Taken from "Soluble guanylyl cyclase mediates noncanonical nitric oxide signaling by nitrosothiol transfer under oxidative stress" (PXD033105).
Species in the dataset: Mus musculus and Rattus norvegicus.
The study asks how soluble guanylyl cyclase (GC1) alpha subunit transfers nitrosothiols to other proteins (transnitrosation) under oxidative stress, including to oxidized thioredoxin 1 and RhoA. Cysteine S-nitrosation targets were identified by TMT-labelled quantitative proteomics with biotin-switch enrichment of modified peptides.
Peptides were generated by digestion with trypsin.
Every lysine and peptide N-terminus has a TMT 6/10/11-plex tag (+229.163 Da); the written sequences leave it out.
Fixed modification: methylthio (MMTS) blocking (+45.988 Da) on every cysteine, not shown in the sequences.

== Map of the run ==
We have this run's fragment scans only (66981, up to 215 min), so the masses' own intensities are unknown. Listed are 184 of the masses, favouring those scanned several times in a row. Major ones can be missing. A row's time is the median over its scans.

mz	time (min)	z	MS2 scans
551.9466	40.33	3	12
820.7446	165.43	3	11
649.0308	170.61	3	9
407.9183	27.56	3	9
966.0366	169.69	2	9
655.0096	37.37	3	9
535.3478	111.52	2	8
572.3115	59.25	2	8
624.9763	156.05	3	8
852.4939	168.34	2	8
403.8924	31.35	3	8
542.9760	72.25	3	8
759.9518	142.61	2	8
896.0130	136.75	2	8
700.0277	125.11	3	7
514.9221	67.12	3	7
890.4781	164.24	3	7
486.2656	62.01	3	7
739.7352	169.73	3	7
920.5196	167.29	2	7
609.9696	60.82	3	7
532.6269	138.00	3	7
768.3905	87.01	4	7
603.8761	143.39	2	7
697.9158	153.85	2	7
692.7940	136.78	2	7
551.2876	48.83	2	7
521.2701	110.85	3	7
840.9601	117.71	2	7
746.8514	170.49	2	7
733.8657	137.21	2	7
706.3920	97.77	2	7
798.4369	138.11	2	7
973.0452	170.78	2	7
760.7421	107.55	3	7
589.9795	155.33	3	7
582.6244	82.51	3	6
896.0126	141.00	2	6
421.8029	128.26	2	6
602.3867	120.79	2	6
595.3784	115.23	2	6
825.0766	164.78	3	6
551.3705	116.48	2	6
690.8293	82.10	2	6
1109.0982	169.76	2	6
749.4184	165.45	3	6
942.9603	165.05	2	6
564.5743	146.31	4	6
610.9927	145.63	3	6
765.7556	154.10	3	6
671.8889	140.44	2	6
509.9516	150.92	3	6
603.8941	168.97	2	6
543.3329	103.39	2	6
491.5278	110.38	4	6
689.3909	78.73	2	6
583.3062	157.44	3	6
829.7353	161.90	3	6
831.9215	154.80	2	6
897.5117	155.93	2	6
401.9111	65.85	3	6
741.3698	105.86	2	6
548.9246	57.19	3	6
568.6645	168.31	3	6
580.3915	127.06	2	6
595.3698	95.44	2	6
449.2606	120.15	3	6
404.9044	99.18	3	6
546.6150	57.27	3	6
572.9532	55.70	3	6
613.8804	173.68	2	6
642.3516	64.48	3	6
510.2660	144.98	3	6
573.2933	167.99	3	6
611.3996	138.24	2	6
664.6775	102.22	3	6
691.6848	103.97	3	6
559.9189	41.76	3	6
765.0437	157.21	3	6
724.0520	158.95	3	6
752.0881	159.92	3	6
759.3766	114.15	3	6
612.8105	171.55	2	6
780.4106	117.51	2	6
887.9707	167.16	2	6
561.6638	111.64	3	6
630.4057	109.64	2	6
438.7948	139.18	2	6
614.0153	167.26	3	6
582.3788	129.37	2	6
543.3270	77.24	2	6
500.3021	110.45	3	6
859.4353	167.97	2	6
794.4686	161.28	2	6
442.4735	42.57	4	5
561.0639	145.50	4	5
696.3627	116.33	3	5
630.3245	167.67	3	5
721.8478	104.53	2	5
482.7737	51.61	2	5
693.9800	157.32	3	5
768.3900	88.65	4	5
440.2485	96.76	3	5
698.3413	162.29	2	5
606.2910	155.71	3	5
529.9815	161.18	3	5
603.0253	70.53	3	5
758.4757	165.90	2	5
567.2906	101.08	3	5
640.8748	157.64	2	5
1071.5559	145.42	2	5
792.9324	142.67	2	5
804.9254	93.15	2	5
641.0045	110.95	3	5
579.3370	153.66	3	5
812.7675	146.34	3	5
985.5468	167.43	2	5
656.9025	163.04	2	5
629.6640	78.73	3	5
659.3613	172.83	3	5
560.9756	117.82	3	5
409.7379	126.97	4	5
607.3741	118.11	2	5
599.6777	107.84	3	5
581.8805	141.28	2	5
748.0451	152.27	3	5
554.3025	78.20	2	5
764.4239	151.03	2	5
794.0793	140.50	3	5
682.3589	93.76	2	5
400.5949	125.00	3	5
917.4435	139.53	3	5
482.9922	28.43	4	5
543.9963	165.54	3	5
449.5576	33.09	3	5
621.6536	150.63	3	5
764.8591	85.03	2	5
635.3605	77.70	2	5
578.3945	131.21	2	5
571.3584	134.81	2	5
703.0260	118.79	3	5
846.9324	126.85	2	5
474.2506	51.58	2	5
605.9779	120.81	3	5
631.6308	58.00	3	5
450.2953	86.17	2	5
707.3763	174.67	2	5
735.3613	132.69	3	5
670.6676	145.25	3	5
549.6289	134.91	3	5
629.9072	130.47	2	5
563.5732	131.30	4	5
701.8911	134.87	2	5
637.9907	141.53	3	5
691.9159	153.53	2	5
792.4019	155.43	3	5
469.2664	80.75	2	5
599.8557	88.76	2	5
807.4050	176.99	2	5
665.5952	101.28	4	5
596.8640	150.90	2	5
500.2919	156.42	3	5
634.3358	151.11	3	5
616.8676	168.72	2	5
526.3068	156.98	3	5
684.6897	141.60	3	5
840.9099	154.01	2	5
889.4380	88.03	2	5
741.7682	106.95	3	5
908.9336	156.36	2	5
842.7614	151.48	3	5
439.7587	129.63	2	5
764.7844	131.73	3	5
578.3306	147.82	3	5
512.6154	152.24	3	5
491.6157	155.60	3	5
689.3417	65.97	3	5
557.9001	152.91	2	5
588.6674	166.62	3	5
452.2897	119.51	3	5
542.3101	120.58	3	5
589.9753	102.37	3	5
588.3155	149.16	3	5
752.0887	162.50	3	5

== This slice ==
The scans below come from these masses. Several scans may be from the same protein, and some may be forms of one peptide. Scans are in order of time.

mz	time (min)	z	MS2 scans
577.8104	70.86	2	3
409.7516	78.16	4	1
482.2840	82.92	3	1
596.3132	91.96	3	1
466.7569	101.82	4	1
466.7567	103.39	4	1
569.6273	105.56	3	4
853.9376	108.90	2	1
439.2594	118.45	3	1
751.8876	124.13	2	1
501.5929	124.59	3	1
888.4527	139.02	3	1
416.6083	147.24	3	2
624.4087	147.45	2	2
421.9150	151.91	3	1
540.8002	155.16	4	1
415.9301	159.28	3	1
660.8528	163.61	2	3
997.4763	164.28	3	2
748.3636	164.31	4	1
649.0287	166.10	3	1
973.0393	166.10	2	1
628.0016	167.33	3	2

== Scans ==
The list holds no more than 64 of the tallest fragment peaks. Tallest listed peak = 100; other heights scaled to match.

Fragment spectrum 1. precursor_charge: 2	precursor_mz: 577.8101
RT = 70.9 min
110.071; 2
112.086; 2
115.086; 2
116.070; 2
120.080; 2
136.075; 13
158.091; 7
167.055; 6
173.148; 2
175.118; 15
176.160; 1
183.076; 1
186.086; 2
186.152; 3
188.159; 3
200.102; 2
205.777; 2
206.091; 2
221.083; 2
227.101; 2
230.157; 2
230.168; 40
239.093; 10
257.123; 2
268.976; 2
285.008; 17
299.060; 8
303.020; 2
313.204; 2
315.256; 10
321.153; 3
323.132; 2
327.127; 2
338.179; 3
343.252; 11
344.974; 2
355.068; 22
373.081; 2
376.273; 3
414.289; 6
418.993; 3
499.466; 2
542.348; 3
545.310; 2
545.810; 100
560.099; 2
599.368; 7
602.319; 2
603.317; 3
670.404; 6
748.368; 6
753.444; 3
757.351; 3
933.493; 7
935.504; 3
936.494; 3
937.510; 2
Proposed peptides: {"IAQGAM[Oxidation]YR": "secure"}
Source protein: Annexin A6 (Anxa6, P48037, Rattus norvegicus)
Marked peaks: immonium R-NH3 at 112.086 | immonium Y at 136.075 | y1-NH3 at 158.091 | y1 at 175.118 | cleaved tag at 230.168 | int(AQG) at 257.123 | a1 at 315.256 | y2-NH3 at 321.153 | y2 at 338.179 | b1 at 343.252 | b2 at 414.289 | b3 at 542.348 | parent-CH4SO(2+) at 545.810 | b4 at 599.368 | b5 at 670.404 | y7-CH4SO at 748.368 | b6-CH4SO at 753.444

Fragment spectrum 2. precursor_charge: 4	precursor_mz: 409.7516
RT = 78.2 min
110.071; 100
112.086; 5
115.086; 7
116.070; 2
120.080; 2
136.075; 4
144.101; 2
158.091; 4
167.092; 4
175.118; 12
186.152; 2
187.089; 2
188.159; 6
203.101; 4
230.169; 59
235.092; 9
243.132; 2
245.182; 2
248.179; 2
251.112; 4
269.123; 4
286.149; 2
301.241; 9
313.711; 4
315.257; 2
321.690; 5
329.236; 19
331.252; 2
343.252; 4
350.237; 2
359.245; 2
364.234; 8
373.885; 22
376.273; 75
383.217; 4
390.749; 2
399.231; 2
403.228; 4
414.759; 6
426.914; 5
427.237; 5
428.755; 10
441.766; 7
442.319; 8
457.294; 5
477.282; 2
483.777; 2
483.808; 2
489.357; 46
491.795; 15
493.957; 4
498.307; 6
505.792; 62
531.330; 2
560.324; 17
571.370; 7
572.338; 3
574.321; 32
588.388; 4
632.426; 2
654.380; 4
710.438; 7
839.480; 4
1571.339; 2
Proposed peptides: {"VLEREPGHLK": "secure"}
Source protein: FK506-binding protein-like (Fkbpl, Q6MG81, Rattus norvegicus)
Marked peaks: immonium H at 110.071 | immonium R-NH3 at 112.086 | cleaved tag at 230.169 | int(LE) at 243.132 | y2(2+) at 245.182 | int(ER) at 286.149 | a1 at 301.241 | y3(2+) at 313.711 | b1 at 329.236 | y1-NH3 at 359.245 | b4(2+) at 364.234 | y1 at 376.273 | b8(3+) at 383.217 | y5(2+) at 390.749 | int(LER) at 399.231 | b5(2+) at 428.755 | b2 at 442.319 | b6(2+) at 477.282 | y2 at 489.357 | b7(2+) at 505.792 | b8(2+) at 574.321 | y9(2+) at 654.380 | b4-NH3 at 710.438 | b5-NH3 at 839.480

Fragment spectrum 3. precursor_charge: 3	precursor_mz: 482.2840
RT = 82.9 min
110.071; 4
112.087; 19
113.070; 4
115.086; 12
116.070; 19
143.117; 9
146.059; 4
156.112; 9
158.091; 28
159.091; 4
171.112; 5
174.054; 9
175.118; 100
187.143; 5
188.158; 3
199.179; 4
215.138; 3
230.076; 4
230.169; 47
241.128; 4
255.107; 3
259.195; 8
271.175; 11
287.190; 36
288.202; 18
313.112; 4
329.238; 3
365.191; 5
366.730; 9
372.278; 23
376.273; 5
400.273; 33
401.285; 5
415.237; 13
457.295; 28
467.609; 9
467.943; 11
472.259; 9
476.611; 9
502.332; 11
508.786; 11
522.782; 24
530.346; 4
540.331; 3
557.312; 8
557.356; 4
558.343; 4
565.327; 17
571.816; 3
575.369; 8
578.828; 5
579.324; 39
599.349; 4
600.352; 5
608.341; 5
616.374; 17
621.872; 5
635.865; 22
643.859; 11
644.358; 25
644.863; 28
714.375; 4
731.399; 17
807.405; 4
Proposed peptides: {"GLGTRDNTLIR": "secure"}
Source protein: Annexin A6 (Anxa6, P48037, Rattus norvegicus)
Marked peaks: immonium R-NH3 at 112.087 | int(LG-CO) at 143.117 | y1-NH3 at 158.091 | int(LG) at 171.112 | y1 at 175.118 | int(TL-CO) at 187.143 | int(TL) at 215.138 | int(DN) at 230.076 | cleaved tag at 230.169 | a1 at 259.195 | y2-NH3 at 271.175 | b1 at 287.190 | y2 at 288.202 | a2 at 372.278 | b2 at 400.273 | y3 at 401.285 | b6(2+) at 415.237 | b3 at 457.295 | b7(2+) at 472.259 | parent-NH3(3+) at 476.611 | y4 at 502.332 | b8(2+) at 522.782 | a4 at 530.346 | b4-H2O at 540.331 | b4 at 558.343 | b9(2+) at 579.324 | y5-NH3 at 599.349 | y5 at 616.374 | b10(2+) at 635.865 | y6-NH3 at 714.375 | y6 at 731.399

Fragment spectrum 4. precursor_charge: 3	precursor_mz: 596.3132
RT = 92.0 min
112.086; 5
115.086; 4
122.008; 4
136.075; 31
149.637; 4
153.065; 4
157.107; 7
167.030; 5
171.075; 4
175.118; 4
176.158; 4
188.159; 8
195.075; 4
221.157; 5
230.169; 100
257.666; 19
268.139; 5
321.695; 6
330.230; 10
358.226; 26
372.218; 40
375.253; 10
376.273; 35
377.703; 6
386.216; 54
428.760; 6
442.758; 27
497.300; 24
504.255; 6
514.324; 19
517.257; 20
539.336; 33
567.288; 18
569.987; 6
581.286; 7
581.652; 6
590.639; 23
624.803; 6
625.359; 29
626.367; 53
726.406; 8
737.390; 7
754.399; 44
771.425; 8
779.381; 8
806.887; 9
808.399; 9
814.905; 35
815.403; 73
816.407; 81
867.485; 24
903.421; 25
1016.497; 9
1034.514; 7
Proposed peptides: {"QRQEICQSYK": "secure"}
Source protein: Annexin A6 (Anxa6, P48037, Rattus norvegicus)
Marked peaks: immonium R-NH3 at 112.086 | immonium Y at 136.075 | cleaved tag at 230.169 | b2(2+) at 257.666 | b3(2+) at 321.695 | a1 at 330.230 | b1 at 358.226 | y1 at 376.273 | b4-NH3(2+) at 377.703 | b4(2+) at 386.216 | b5(2+) at 442.758 | b2-NH3 at 497.300 | b2 at 514.324 | b6(2+) at 517.257 | y2 at 539.336 | b7(2+) at 581.286 | parent-NH3(3+) at 590.639 | b8(2+) at 624.803 | b3-NH3 at 625.359 | y3 at 626.367 | b4-NH3 at 754.399 | b4 at 771.425 | b5-NH3 at 867.485 | y5 at 903.421 | y6 at 1016.497

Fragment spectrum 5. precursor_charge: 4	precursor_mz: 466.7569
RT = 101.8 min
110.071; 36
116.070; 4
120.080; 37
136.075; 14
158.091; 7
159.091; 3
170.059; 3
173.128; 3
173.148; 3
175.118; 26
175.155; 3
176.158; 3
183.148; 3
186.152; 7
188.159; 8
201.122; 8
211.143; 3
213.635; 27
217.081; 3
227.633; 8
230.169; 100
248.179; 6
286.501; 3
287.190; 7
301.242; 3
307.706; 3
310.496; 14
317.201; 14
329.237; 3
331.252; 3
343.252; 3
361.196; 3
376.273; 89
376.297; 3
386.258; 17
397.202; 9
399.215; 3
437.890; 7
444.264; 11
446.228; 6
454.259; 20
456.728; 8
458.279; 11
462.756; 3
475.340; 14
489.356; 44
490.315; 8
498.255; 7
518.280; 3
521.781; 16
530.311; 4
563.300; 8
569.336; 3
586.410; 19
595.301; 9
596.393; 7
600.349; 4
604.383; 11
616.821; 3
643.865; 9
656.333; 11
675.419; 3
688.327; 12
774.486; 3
Proposed peptides: {"SHFGRDLM[Oxidation]ADLK": "secure"}
Source protein: Annexin A6 (Anxa6, P48037, Rattus norvegicus)
Marked peaks: immonium H at 110.071 | immonium F at 120.080 | b2(2+) at 227.633 | cleaved tag at 230.169 | b6(3+) at 310.496 | b1 at 317.201 | int(FGR) at 361.196 | y1 at 376.273 | b8(3+) at 397.202 | b5-NH3(2+) at 399.215 | b2 at 454.259 | b6-NH3(2+) at 456.728 | y2 at 489.356 | int(HFGR) at 498.255 | b7(2+) at 521.781 | b8(2+) at 595.301 | y3 at 604.383 | y4 at 675.419 | b10(2+) at 688.327

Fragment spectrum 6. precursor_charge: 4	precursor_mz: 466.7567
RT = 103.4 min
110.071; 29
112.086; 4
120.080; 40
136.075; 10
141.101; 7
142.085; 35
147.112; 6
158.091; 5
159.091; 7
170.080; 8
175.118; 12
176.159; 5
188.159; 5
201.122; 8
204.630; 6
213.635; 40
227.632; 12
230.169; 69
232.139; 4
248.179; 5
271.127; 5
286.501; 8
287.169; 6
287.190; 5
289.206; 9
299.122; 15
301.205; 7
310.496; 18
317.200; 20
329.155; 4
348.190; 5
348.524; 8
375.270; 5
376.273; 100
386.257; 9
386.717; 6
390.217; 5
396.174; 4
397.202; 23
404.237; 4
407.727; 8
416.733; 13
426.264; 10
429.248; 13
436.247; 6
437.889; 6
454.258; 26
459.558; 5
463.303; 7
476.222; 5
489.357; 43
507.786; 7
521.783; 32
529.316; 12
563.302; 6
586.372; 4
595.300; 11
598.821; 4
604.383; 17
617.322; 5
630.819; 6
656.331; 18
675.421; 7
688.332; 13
Same precursor as scan 5, but 2 min later. Recurring here: that scan's b7(2+), b8(2+), b8(3+), b10(2+), y1, y2, y3 and y4.
Proposed peptides: {"SHFGRDLM[Oxidation]ADLK": "secure"}
Source protein: Annexin A6 (Anxa6, P48037, Rattus norvegicus)
Marked peaks: immonium H at 110.071 | immonium R-NH3 at 112.086 | immonium F at 120.080 | b2(2+) at 227.632 | cleaved tag at 230.169 | a1 at 289.206 | b6(3+) at 310.496 | b1 at 317.200 | int(GRD) at 329.155 | b7(3+) at 348.190 | y1 at 376.273 | b8(3+) at 397.202 | b5(2+) at 407.727 | a2 at 426.264 | b2-H2O at 436.247 | b2 at 454.258 | int(FGRD) at 476.222 | y2 at 489.357 | b7(2+) at 521.783 | y3-H2O at 586.372 | b8(2+) at 595.300 | y3 at 604.383 | b9(2+) at 630.819 | y4 at 675.421 | b10(2+) at 688.332

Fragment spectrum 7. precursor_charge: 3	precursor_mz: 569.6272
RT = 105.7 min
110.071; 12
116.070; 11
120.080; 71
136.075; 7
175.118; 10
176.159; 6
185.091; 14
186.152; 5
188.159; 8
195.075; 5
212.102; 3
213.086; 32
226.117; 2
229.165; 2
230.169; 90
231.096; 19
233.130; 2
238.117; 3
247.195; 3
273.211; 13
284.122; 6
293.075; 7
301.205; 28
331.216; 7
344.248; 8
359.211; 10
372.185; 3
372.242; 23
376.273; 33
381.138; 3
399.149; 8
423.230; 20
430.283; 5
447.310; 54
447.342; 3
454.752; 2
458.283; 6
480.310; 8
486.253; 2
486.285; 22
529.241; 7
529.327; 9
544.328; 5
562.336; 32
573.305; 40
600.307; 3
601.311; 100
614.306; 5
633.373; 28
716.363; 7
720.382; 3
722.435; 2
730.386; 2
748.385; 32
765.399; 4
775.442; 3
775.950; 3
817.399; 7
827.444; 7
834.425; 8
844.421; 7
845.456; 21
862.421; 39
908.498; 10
Proposed peptides: {"AANDFNPDADAK": "secure"}
Source protein: Annexin A6 (Anxa6, P48037, Rattus norvegicus)
Marked peaks: immonium F at 120.080 | int(PD-CO) at 185.091 | int(NP) at 212.102 | int(PD) at 213.086 | cleaved tag at 230.169 | a1 at 273.211 | int(PDA) at 284.122 | b1 at 301.205 | a2 at 344.248 | b2 at 372.242 | y1 at 376.273 | int(PDAD) at 399.149 | y6(2+) at 423.230 | y2-NH3 at 430.283 | y2 at 447.310 | b3 at 486.285 | y3-H2O at 544.328 | y3 at 562.336 | b4 at 601.311 | y4 at 633.373 | a5 at 720.382 | y5-H2O at 730.386 | b5 at 748.385 | y6-H2O at 827.444 | a6 at 834.425 | y6 at 845.456 | b6 at 862.421

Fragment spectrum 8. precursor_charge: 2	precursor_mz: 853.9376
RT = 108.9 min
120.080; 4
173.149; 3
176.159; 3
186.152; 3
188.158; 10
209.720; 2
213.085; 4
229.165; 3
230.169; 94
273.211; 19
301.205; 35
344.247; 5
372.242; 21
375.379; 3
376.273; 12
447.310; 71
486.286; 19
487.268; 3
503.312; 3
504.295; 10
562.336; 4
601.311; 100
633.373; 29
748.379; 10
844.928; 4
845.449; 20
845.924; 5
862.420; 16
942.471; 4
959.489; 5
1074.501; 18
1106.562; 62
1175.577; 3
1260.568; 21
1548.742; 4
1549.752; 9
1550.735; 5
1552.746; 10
The same neutral mass as scan 7, at another charge, but 3 min later. Recurring here: that scan's b4, b5, b6, y1, y2, y3, y4 and y6.
Proposed peptides: {"AANDFNPDADAK": "secure"}
Source protein: Annexin A6 (Anxa6, P48037, Rattus norvegicus)
Marked peaks: immonium F at 120.080 | int(PD) at 213.085 | cleaved tag at 230.169 | a1 at 273.211 | b1 at 301.205 | a2 at 344.247 | b2 at 372.242 | y1 at 376.273 | y2 at 447.310 | b3 at 486.286 | y3 at 562.336 | b4 at 601.311 | y4 at 633.373 | b5 at 748.379 | parent-H2O(2+) at 844.928 | y6 at 845.449 | b6 at 862.420 | y7-NH3 at 942.471 | b8 at 1074.501 | y8 at 1106.562 | b10 at 1260.568

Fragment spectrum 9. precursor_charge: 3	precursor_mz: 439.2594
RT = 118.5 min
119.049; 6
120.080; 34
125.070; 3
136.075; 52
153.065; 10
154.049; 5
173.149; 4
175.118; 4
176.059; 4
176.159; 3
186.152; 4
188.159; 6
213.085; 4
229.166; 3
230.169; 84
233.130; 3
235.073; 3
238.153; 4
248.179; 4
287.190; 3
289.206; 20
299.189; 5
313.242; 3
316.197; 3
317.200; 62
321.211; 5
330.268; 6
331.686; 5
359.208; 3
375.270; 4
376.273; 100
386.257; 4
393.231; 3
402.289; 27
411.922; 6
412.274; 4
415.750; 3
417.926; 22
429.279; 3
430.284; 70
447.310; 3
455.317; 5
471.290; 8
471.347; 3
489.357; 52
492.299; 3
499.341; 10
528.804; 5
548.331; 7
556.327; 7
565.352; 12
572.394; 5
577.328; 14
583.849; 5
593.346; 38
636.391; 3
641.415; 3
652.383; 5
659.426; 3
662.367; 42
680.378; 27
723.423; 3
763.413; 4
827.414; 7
Proposed peptides: {"SLYSM[Oxidation]IK": "secure"}
Source protein: Annexin A6 (Anxa6, P48037, Rattus norvegicus) (or a close relative)
Marked peaks: immonium Y at 136.075 | cleaved tag at 230.169 | int(SM[Oxidation]) at 235.073 | a1 at 289.206 | b1 at 317.200 | y1 at 376.273 | a2 at 402.289 | b2-H2O at 412.274 | parent-CH4SO(3+) at 417.926 | b2 at 430.284 | y2-H2O at 471.347 | y2 at 489.357 | a3 at 565.352 | y3-CH4SO at 572.394 | b3 at 593.346 | y3 at 636.391 | a4 at 652.383 | y4-CH4SO at 659.426 | b4-H2O at 662.367 | b4 at 680.378 | y4 at 723.423 | b5-CH4SO at 763.413 | b5 at 827.414

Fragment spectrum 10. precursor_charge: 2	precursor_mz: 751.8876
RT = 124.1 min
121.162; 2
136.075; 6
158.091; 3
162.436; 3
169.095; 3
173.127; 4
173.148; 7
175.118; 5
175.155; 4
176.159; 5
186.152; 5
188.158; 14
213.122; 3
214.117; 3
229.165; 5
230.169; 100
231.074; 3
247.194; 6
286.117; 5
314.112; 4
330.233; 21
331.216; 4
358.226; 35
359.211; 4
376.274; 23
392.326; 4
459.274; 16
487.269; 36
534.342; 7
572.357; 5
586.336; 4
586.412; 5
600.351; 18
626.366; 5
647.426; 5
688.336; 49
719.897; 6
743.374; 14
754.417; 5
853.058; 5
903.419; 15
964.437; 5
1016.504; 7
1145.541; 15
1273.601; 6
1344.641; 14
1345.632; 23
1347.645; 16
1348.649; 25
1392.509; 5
Compared with scan 4, the neutral mass is about 284.16 Da lighter. The peaks in common include that scan's b1, y1, y3, y5 and y6. Shifted by that mass: that scan's b4 to 487.269 (b2 here).
Proposed peptides: {"QEICQSYK": "secure"}
Source protein: Annexin A6 (Anxa6, P48037, Rattus norvegicus)
Marked peaks: immonium Y at 136.075 | cleaved tag at 230.169 | a1 at 330.233 | b1 at 358.226 | y1 at 376.274 | a2 at 459.274 | b2 at 487.269 | a3 at 572.357 | b3 at 600.351 | y3 at 626.366 | parent-NH3(2+) at 743.374 | y4 at 754.417 | y5 at 903.419 | b6 at 964.437 | y6 at 1016.504 | y7 at 1145.541

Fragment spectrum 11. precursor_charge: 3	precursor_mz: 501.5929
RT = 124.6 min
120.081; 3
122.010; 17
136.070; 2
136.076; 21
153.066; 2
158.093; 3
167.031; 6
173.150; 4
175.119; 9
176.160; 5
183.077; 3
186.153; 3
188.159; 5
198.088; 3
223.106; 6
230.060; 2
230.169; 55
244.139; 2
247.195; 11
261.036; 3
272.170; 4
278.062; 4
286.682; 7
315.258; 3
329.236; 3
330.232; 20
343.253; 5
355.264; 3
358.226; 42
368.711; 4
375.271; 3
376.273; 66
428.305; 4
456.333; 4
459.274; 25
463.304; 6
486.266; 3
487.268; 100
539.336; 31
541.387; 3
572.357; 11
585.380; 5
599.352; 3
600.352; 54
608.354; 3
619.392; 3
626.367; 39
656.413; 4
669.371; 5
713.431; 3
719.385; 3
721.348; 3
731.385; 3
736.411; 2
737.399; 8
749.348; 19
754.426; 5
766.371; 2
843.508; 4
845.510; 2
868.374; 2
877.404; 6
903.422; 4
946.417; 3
Same neutral mass as scan 10, in a different charge state and at about the same time. The peaks in common include scan 10's b1, b2, b3, y1, y3, y4 and y5.
Proposed peptides: {"QEICQSYK": "secure"}
Source protein: Annexin A6 (Anxa6, P48037, Rattus norvegicus)
Marked peaks: immonium Y at 136.076 | cleaved tag at 230.169 | int(CQ) at 278.062 | a1 at 330.232 | b1 at 358.226 | y4-H2O(2+) at 368.711 | y1 at 376.273 | a2 at 459.274 | b2 at 487.268 | y2 at 539.336 | a3 at 572.357 | b3 at 600.352 | y3-H2O at 608.354 | y3 at 626.367 | a4 at 721.348 | y4-H2O at 736.411 | y4-NH3 at 737.399 | b4 at 749.348 | y4 at 754.426 | b5 at 877.404 | y5 at 903.422

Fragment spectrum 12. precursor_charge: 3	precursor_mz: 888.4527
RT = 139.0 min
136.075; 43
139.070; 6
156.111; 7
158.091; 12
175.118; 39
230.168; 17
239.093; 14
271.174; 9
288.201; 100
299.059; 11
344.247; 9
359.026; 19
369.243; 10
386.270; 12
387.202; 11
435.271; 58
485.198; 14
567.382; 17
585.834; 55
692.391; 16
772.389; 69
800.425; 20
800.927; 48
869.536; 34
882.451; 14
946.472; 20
Proposed peptides: no reliable match

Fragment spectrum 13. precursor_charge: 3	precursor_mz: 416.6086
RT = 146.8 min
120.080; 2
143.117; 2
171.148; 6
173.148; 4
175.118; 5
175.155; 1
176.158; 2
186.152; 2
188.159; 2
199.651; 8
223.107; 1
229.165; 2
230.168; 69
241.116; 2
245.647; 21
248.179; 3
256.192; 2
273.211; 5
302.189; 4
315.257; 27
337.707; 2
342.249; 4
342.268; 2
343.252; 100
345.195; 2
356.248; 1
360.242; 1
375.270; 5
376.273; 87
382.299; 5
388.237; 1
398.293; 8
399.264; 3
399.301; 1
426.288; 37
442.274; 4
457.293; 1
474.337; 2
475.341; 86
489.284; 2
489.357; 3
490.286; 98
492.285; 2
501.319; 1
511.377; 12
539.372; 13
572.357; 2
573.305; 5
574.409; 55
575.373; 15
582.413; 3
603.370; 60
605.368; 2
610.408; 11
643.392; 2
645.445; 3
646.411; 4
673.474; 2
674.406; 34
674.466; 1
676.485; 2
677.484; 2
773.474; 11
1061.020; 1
Proposed peptides: {"LM[Oxidation]LAVVK": "secure"}
Source protein: Annexin A6 (Anxa6, P48037, Rattus norvegicus)
Marked peaks: cleaved tag at 230.168 | a1 at 315.257 | b1 at 343.252 | y1 at 376.273 | b2-CH4SO at 426.288 | y2 at 475.341 | b2 at 490.286 | b3-CH4SO at 539.372 | y3 at 574.409 | a3 at 575.373 | b3 at 603.370 | b4-CH4SO at 610.408 | y4 at 645.445 | a4 at 646.411 | b4 at 674.406 | b5 at 773.474

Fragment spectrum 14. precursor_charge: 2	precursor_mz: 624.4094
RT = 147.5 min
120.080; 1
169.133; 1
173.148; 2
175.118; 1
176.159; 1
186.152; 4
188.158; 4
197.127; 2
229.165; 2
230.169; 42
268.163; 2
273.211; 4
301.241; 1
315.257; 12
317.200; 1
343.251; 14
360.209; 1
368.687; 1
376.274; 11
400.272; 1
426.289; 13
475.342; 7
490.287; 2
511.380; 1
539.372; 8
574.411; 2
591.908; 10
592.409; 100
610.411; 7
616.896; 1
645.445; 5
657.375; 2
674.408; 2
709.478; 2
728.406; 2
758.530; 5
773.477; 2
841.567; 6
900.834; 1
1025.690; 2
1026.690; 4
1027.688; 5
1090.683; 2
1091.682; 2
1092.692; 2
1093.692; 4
Same neutral mass as scan 13, in a different charge state. The peaks in common include scan 13's b1, b2, b4, b5, y1, y2, y3 and y4.
Proposed peptides: {"LM[Oxidation]LAVVK": "secure"}
Source protein: Annexin A6 (Anxa6, P48037, Rattus norvegicus)
Marked peaks: cleaved tag at 230.169 | a1 at 315.257 | b1 at 343.251 | y1 at 376.274 | b2-CH4SO at 426.289 | y2 at 475.342 | b2 at 490.287 | b3-CH4SO at 539.372 | y3 at 574.411 | parent-CH4SO(2+) at 592.409 | b4-CH4SO at 610.411 | y4 at 645.445 | b4 at 674.408 | b5-CH4SO at 709.478 | y5 at 758.530 | b5 at 773.477 | y6-CH4SO at 841.567

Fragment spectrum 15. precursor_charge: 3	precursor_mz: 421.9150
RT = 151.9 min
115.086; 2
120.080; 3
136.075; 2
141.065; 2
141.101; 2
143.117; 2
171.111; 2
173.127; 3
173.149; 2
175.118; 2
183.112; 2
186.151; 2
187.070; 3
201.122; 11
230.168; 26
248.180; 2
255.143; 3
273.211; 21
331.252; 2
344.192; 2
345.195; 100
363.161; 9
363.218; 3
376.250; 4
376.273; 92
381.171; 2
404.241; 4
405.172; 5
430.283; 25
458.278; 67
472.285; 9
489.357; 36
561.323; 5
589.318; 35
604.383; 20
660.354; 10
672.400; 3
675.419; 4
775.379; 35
Relative to scan 6, this peptide measures about 600.27 Da lighter. The peaks in common include scan 6's y1, y2, y3 and y4.
Proposed peptides: {"DLMADLK": "secure"}
Source protein: Annexin A6 (Anxa6, P48037, Rattus norvegicus)
Marked peaks: int(AD) at 187.070 | cleaved tag at 230.168 | b1 at 345.195 | y1 at 376.273 | a2 at 430.283 | b2 at 458.278 | y2 at 489.357 | a3 at 561.323 | b3 at 589.318 | y3 at 604.383 | b4 at 660.354 | y4 at 675.419 | b5 at 775.379

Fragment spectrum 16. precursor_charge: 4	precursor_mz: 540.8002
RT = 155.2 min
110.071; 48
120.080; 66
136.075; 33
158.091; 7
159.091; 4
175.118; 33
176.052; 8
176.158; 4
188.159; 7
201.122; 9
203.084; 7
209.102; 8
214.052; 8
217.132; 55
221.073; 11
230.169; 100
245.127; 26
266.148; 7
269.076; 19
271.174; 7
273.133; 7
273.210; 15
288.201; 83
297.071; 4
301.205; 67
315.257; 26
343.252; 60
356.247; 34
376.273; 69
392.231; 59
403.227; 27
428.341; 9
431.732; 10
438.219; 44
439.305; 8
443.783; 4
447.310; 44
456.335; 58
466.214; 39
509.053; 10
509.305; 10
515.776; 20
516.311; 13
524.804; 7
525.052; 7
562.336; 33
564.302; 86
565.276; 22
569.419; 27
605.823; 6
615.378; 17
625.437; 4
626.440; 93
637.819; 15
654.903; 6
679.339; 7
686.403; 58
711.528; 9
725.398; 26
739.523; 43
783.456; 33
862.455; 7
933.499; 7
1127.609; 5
Proposed peptides: {"LILGLM[Oxidation]M[Oxidation]PPAHYDAK": "secure"}
Source protein: Annexin A6 (Anxa6, P48037, Rattus norvegicus)
Marked peaks: immonium H at 110.071 | immonium Y at 136.075 | int(AH) at 209.102 | cleaved tag at 230.169 | int(PPA) at 266.148 | a1 at 315.257 | b1 at 343.252 | y1 at 376.273 | a2 at 428.341 | y5(2+) at 431.732 | y2 at 447.310 | b2 at 456.335 | y7(2+) at 515.776 | parent-CH4SO(4+) at 524.804 | parent-CH4SO(4+)+i at 525.052 | y3 at 562.336 | y8(2+) at 564.302 | b3 at 569.419 | y9-CH4SO(2+) at 605.823 | b4 at 626.440 | y9(2+) at 637.819 | a5 at 711.528 | y4 at 725.398 | b5 at 739.523 | y5 at 862.455 | y6 at 933.499

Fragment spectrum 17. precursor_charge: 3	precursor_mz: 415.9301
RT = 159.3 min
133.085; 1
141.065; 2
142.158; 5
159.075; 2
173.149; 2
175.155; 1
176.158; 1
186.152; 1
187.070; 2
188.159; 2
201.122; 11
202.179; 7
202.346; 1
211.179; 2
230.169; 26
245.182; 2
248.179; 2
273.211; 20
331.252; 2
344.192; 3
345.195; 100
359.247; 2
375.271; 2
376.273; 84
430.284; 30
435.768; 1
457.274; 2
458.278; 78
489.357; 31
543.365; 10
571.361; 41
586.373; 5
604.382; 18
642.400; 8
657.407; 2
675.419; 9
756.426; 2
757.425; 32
Proposed peptides: {"DLIADLK": "secure"}
Source protein: Annexin A6 (Anxa6, P48037, Rattus norvegicus)
Marked peaks: int(AD-CO) at 159.075 | int(AD) at 187.070 | cleaved tag at 230.169 | y2(2+) at 245.182 | b1 at 345.195 | y1-NH3 at 359.247 | y1 at 376.273 | a2 at 430.284 | b2 at 458.278 | y2 at 489.357 | a3 at 543.365 | b3 at 571.361 | y3-H2O at 586.373 | y3 at 604.382 | b4 at 642.400 | y4-H2O at 657.407 | y4 at 675.419 | b5 at 757.425

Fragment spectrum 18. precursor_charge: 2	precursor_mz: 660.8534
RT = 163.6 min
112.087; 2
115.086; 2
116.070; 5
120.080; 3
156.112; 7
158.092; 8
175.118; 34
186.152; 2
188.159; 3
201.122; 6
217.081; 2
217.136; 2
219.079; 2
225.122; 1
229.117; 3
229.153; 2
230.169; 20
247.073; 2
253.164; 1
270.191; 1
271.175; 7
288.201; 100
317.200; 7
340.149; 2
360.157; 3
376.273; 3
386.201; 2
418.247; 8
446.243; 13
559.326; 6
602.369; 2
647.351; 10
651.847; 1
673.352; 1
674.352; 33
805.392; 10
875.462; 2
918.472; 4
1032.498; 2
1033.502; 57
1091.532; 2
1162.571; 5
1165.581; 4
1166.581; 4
Proposed peptides: {"SELDMLDIR": "secure"}
Source protein: Annexin A6 (Anxa6, P48037, Rattus norvegicus)
Marked peaks: immonium R-NH3 at 112.087 | y1-NH3 at 158.092 | y1 at 175.118 | int(LD-CO) at 201.122 | int(DM-CO) at 219.079 | int(LD) at 229.117 | cleaved tag at 230.169 | int(DM) at 247.073 | y2-H2O at 270.191 | y2-NH3 at 271.175 | y2 at 288.201 | b1 at 317.200 | int(LDM) at 360.157 | y3-NH3 at 386.201 | a2 at 418.247 | b2 at 446.243 | b3 at 559.326 | y5 at 647.351 | parent-H2O(2+) at 651.847 | b4 at 674.352 | b5 at 805.392 | y7 at 875.462 | b6 at 918.472 | b7 at 1033.502

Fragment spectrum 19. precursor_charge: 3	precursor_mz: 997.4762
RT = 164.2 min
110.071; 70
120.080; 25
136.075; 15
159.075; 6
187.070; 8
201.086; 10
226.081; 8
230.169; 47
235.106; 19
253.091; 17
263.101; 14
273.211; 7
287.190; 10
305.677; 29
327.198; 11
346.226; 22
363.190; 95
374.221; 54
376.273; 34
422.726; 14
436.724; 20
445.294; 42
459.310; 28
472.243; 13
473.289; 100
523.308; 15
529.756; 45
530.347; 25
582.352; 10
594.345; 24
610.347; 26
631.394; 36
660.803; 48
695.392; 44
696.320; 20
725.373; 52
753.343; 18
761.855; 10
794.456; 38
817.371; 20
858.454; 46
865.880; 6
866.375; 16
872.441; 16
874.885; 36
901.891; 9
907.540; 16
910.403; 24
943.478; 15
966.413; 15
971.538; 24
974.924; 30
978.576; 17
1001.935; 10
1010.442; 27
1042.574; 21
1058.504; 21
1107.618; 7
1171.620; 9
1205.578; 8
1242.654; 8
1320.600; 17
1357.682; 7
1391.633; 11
Proposed peptides: {"GSVHDFADFDANQDAEALYTAM[Oxidation]K": "secure"}
Source protein: Annexin A6 (Anxa6, P48037, Rattus norvegicus)
Marked peaks: immonium H at 110.071 | immonium F at 120.080 | immonium Y at 136.075 | int(AD-CO) at 159.075 | int(AD) at 187.070 | int(AE) at 201.086 | cleaved tag at 230.169 | int(DF-CO) at 235.106 | int(HD) at 253.091 | int(DF) at 263.101 | b1 at 287.190 | b4(2+) at 305.677 | a2 at 346.226 | b5(2+) at 363.190 | b2 at 374.221 | y1 at 376.273 | b6(2+) at 436.724 | a3 at 445.294 | y2-CH4SO at 459.310 | b7(2+) at 472.243 | b3 at 473.289 | y2 at 523.308 | b8(2+) at 529.756 | y3-CH4SO at 530.347 | a4 at 582.352 | y3 at 594.345 | b4 at 610.347 | y4-CH4SO at 631.394 | b10(2+) at 660.803 | y4 at 695.392 | b11(2+) at 696.320 | b5 at 725.373 | b12(2+) at 753.343 | y5-CH4SO at 794.456 | b13(2+) at 817.371 | y5 at 858.454 | b14-H2O(2+) at 865.880 | b14-NH3(2+) at 866.375 | b6 at 872.441 | b14(2+) at 874.885 | b15-NH3(2+) at 901.891 | y6-CH4SO at 907.540 | b15(2+) at 910.403 | b7 at 943.478 | b16-NH3(2+) at 966.413 | y6 at 971.538 | b16(2+) at 974.924 | y7-CH4SO at 978.576 | b17-NH3(2+) at 1001.935 | b17(2+) at 1010.442 | y7 at 1042.574 | b8 at 1058.504 | y8-CH4SO at 1107.618 | y8 at 1171.620 | b9 at 1205.578 | y9 at 1242.654 | b10 at 1320.600 | y10 at 1357.682 | b11 at 1391.633

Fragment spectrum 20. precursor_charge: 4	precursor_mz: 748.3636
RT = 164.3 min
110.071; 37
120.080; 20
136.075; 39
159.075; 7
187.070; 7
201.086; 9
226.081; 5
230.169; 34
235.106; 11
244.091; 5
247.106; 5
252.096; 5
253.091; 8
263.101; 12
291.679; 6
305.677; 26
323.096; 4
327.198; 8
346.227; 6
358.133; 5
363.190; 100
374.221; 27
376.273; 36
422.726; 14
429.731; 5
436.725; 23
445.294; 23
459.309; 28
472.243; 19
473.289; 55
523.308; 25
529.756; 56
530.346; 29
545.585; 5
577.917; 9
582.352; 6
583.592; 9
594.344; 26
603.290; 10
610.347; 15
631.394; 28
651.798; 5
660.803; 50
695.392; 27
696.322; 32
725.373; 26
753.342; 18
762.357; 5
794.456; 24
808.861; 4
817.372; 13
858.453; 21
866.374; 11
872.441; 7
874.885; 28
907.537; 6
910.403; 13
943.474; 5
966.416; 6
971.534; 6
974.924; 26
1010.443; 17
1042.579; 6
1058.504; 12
Same neutral mass as scan 19, at another charge and at about the same time. The peaks in common include scan 19's b17(2+), y1, y2, y3, y4, y5, y6 and y7.
Proposed peptides: {"GSVHDFADFDANQDAEALYTAM[Oxidation]K": "probable"}
Source protein: Annexin A6 (Anxa6, P48037, Rattus norvegicus)
Marked peaks: immonium H at 110.071 | immonium F at 120.080 | immonium Y at 136.075 | int(AD-CO) at 159.075 | int(AD) at 187.070 | int(AE) at 201.086 | cleaved tag at 230.169 | int(DF-CO) at 235.106 | int(QD) at 244.091 | int(HD) at 253.091 | int(DF) at 263.101 | b4(2+) at 305.677 | a2 at 346.227 | int(NQD) at 358.133 | b5(2+) at 363.190 | b2 at 374.221 | y1 at 376.273 | y5(2+) at 429.731 | b6(2+) at 436.725 | a3 at 445.294 | y2-CH4SO at 459.309 | b7(2+) at 472.243 | b3 at 473.289 | y2 at 523.308 | b8(2+) at 529.756 | y3-CH4SO at 530.346 | a4 at 582.352 | y3 at 594.344 | b9(2+) at 603.290 | b4 at 610.347 | y4-CH4SO at 631.394 | b10-H2O(2+) at 651.798 | b10(2+) at 660.803 | y4 at 695.392 | b11(2+) at 696.322 | b5 at 725.373 | b12(2+) at 753.342 | y5-CH4SO at 794.456 | b13-NH3(2+) at 808.861 | b13(2+) at 817.372 | y5 at 858.453 | b14-NH3(2+) at 866.374 | b6 at 872.441 | b14(2+) at 874.885 | y6-CH4SO at 907.537 | b15(2+) at 910.403 | b7 at 943.474 | b16-NH3(2+) at 966.416 | y6 at 971.534 | b16(2+) at 974.924 | b17(2+) at 1010.443 | y7 at 1042.579 | b8 at 1058.504

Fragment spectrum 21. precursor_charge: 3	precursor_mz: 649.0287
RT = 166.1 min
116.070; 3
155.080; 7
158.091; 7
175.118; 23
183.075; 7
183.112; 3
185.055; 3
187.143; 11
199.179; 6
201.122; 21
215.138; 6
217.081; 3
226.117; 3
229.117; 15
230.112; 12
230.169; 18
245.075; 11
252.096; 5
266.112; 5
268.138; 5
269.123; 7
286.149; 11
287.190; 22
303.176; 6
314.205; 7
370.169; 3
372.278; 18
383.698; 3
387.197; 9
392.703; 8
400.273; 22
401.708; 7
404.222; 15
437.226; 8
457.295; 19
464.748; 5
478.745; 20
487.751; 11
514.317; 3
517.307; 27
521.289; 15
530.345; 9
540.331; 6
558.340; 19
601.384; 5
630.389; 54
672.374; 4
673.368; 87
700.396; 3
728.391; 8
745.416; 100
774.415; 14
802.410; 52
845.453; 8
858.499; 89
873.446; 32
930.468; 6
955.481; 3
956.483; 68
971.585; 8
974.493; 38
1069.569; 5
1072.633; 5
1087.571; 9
Proposed peptides: {"GIGTDEATIIDIITQR": "secure"}
Source protein: Annexin A6 (Anxa6, P48037, Rattus norvegicus)
Marked peaks: y1-NH3 at 158.091 | y1 at 175.118 | int(TI-CO) at 187.143 | int(ID-CO) at 201.122 | int(TI) at 215.138 | int(TD) at 217.081 | int(ID) at 229.117 | int(TQ) at 230.112 | cleaved tag at 230.169 | int(DE) at 245.075 | y2-NH3 at 286.149 | b1 at 287.190 | y2 at 303.176 | a2 at 372.278 | y3-NH3 at 387.197 | b2 at 400.273 | y3 at 404.222 | b3 at 457.295 | y4 at 517.307 | a4 at 530.345 | b4-H2O at 540.331 | b4 at 558.340 | y5 at 630.389 | b5 at 673.368 | y6-NH3 at 728.391 | y6 at 745.416 | a6 at 774.415 | b6 at 802.410 | a7 at 845.453 | y7 at 858.499 | b7 at 873.446 | b8-H2O at 956.483 | y8 at 971.585 | b8 at 974.493 | b9-H2O at 1069.569 | y9 at 1072.633 | b9 at 1087.571

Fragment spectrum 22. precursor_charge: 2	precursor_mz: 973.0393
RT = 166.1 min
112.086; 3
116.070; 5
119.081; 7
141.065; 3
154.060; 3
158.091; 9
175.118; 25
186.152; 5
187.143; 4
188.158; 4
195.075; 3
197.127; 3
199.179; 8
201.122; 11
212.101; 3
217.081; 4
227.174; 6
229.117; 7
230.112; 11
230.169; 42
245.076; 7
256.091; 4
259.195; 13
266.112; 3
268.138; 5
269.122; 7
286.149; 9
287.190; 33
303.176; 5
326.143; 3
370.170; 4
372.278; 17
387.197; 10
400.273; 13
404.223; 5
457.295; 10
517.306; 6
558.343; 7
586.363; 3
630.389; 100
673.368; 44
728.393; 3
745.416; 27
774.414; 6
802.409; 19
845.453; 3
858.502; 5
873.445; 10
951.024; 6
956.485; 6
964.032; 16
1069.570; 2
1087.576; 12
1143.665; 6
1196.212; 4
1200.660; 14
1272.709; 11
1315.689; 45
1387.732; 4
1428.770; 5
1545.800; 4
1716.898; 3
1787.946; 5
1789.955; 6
Same neutral mass as scan 21, in a different charge state and at about the same time. Recurring here: that scan's b9, y1, y2, y3, y4, y5, y6 and y7.
Proposed peptides: {"GIGTDEATIIDIITQR": "secure"}
Source protein: Annexin A6 (Anxa6, P48037, Rattus norvegicus)
Marked peaks: immonium R-NH3 at 112.086 | y1-NH3 at 158.091 | y1 at 175.118 | int(II-CO) at 199.179 | int(ID-CO) at 201.122 | int(TQ-H2O) at 212.101 | int(TD) at 217.081 | int(II) at 227.174 | int(ID) at 229.117 | int(TQ) at 230.112 | cleaved tag at 230.169 | int(DE) at 245.076 | a1 at 259.195 | y2-NH3 at 286.149 | b1 at 287.190 | y2 at 303.176 | a2 at 372.278 | y3-NH3 at 387.197 | b2 at 400.273 | y3 at 404.223 | b3 at 457.295 | y4 at 517.306 | b4 at 558.343 | y5 at 630.389 | b5 at 673.368 | y6-NH3 at 728.393 | y6 at 745.416 | a6 at 774.414 | b6 at 802.409 | a7 at 845.453 | y7 at 858.502 | b7 at 873.445 | b8-H2O at 956.485 | parent-H2O(2+) at 964.032 | b9-H2O at 1069.570 | b9 at 1087.576 | y10 at 1143.665 | b10 at 1200.660 | y11 at 1272.709 | b11 at 1315.689 | y12 at 1387.732 | b12 at 1428.770 | y14 at 1545.800

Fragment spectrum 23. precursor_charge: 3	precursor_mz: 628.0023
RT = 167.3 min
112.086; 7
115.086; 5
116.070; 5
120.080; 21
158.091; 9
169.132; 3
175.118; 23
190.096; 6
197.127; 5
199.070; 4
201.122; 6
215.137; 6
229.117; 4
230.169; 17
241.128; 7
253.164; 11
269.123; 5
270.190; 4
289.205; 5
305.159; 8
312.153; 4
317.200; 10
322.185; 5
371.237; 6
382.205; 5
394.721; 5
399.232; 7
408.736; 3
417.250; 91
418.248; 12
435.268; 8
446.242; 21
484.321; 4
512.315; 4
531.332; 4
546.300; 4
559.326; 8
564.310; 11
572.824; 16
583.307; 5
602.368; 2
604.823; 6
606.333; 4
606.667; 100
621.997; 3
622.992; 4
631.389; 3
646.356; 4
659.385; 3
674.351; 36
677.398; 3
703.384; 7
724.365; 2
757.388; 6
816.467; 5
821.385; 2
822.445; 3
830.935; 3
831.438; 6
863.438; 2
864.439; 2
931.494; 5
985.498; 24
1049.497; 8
Relative to scan 18, the neutral mass is about 561.29 Da heavier. The peaks in common include that scan's b1, b2, b3, b4 and y1.
Proposed peptides: {"SELDM[Oxidation]LDIREIFR": "secure"}
Source protein: Annexin A6 (Anxa6, P48037, Rattus norvegicus)
Marked peaks: immonium R-NH3 at 112.086 | immonium F at 120.080 | y1-NH3 at 158.091 | y1 at 175.118 | int(LD-CO) at 201.122 | int(LD) at 229.117 | cleaved tag at 230.169 | int(IR) at 270.190 | a1 at 289.205 | y2-NH3 at 305.159 | b1 at 317.200 | y2 at 322.185 | int(IRE) at 399.232 | y6-NH3(2+) at 408.736 | y6(2+) at 417.250 | a2 at 418.248 | y3 at 435.268 | b2 at 446.242 | int(IREI) at 512.315 | a3 at 531.332 | y4-H2O at 546.300 | b3 at 559.326 | y4 at 564.310 | y9-CH4SO(2+) at 572.824 | y9(2+) at 604.823 | parent-CH4SO(3+) at 606.667 | parent-H2O(3+) at 621.997 | a4 at 646.356 | b4 at 674.351 | y5-NH3 at 703.384 | b10(2+) at 724.365 | b5-CH4SO at 757.388 | y6-NH3 at 816.467 | b5 at 821.385 | y7-NH3 at 931.494 | b7-CH4SO at 985.498 | b7 at 1049.497

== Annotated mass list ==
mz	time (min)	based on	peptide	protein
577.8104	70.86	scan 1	IAQGAM[Oxidation]YR	Anxa6
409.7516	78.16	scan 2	VLEREPGHLK	Fkbpl
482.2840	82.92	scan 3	GLGTRDNTLIR	Anxa6
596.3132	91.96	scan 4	QRQEICQSYK	Anxa6
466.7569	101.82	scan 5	SHFGRDLM[Oxidation]ADLK	Anxa6
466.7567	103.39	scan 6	SHFGRDLM[Oxidation]ADLK	Anxa6
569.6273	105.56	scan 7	AANDFNPDADAK	Anxa6
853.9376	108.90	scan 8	AANDFNPDADAK	Anxa6
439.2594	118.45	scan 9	SLYSM[Oxidation]IK	Anxa6 (or a close relative)
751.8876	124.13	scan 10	QEICQSYK	Anxa6
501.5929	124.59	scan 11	QEICQSYK	Anxa6
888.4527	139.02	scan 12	unlabelled	-
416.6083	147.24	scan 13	LM[Oxidation]LAVVK	Anxa6
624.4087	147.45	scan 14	LM[Oxidation]LAVVK	Anxa6
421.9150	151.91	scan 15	DLMADLK	Anxa6
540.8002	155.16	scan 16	LILGLM[Oxidation]M[Oxidation]PPAHYDAK	Anxa6
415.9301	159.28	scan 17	DLIADLK	Anxa6
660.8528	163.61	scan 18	SELDMLDIR	Anxa6
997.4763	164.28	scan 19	GSVHDFADFDANQDAEALYTAM[Oxidation]K	Anxa6
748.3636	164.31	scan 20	GSVHDFADFDANQDAEALYTAM[Oxidation]K	Anxa6
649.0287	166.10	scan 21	GIGTDEATIIDIITQR	Anxa6
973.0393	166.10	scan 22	GIGTDEATIIDIITQR	Anxa6
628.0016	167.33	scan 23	SELDM[Oxidation]LDIREIFR	Anxa6

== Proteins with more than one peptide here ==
- Scans 1, 3, 4, 5, 6, 7, 8, 9, 10, 11, 13, 14, 15, 16, 17, 18, 19, 20, 21, 22 and 23: 15 peptides of Annexin A6 (Anxa6, P48037, Rattus norvegicus). These scans cover residues 4-34, 54-63, 69-75, 241-247, 266-276, 282-294, 300-306, 359-370, 378-393, 407-418 and 428-442 of its 673 residues. 1 of the peptides could also come from a close relative.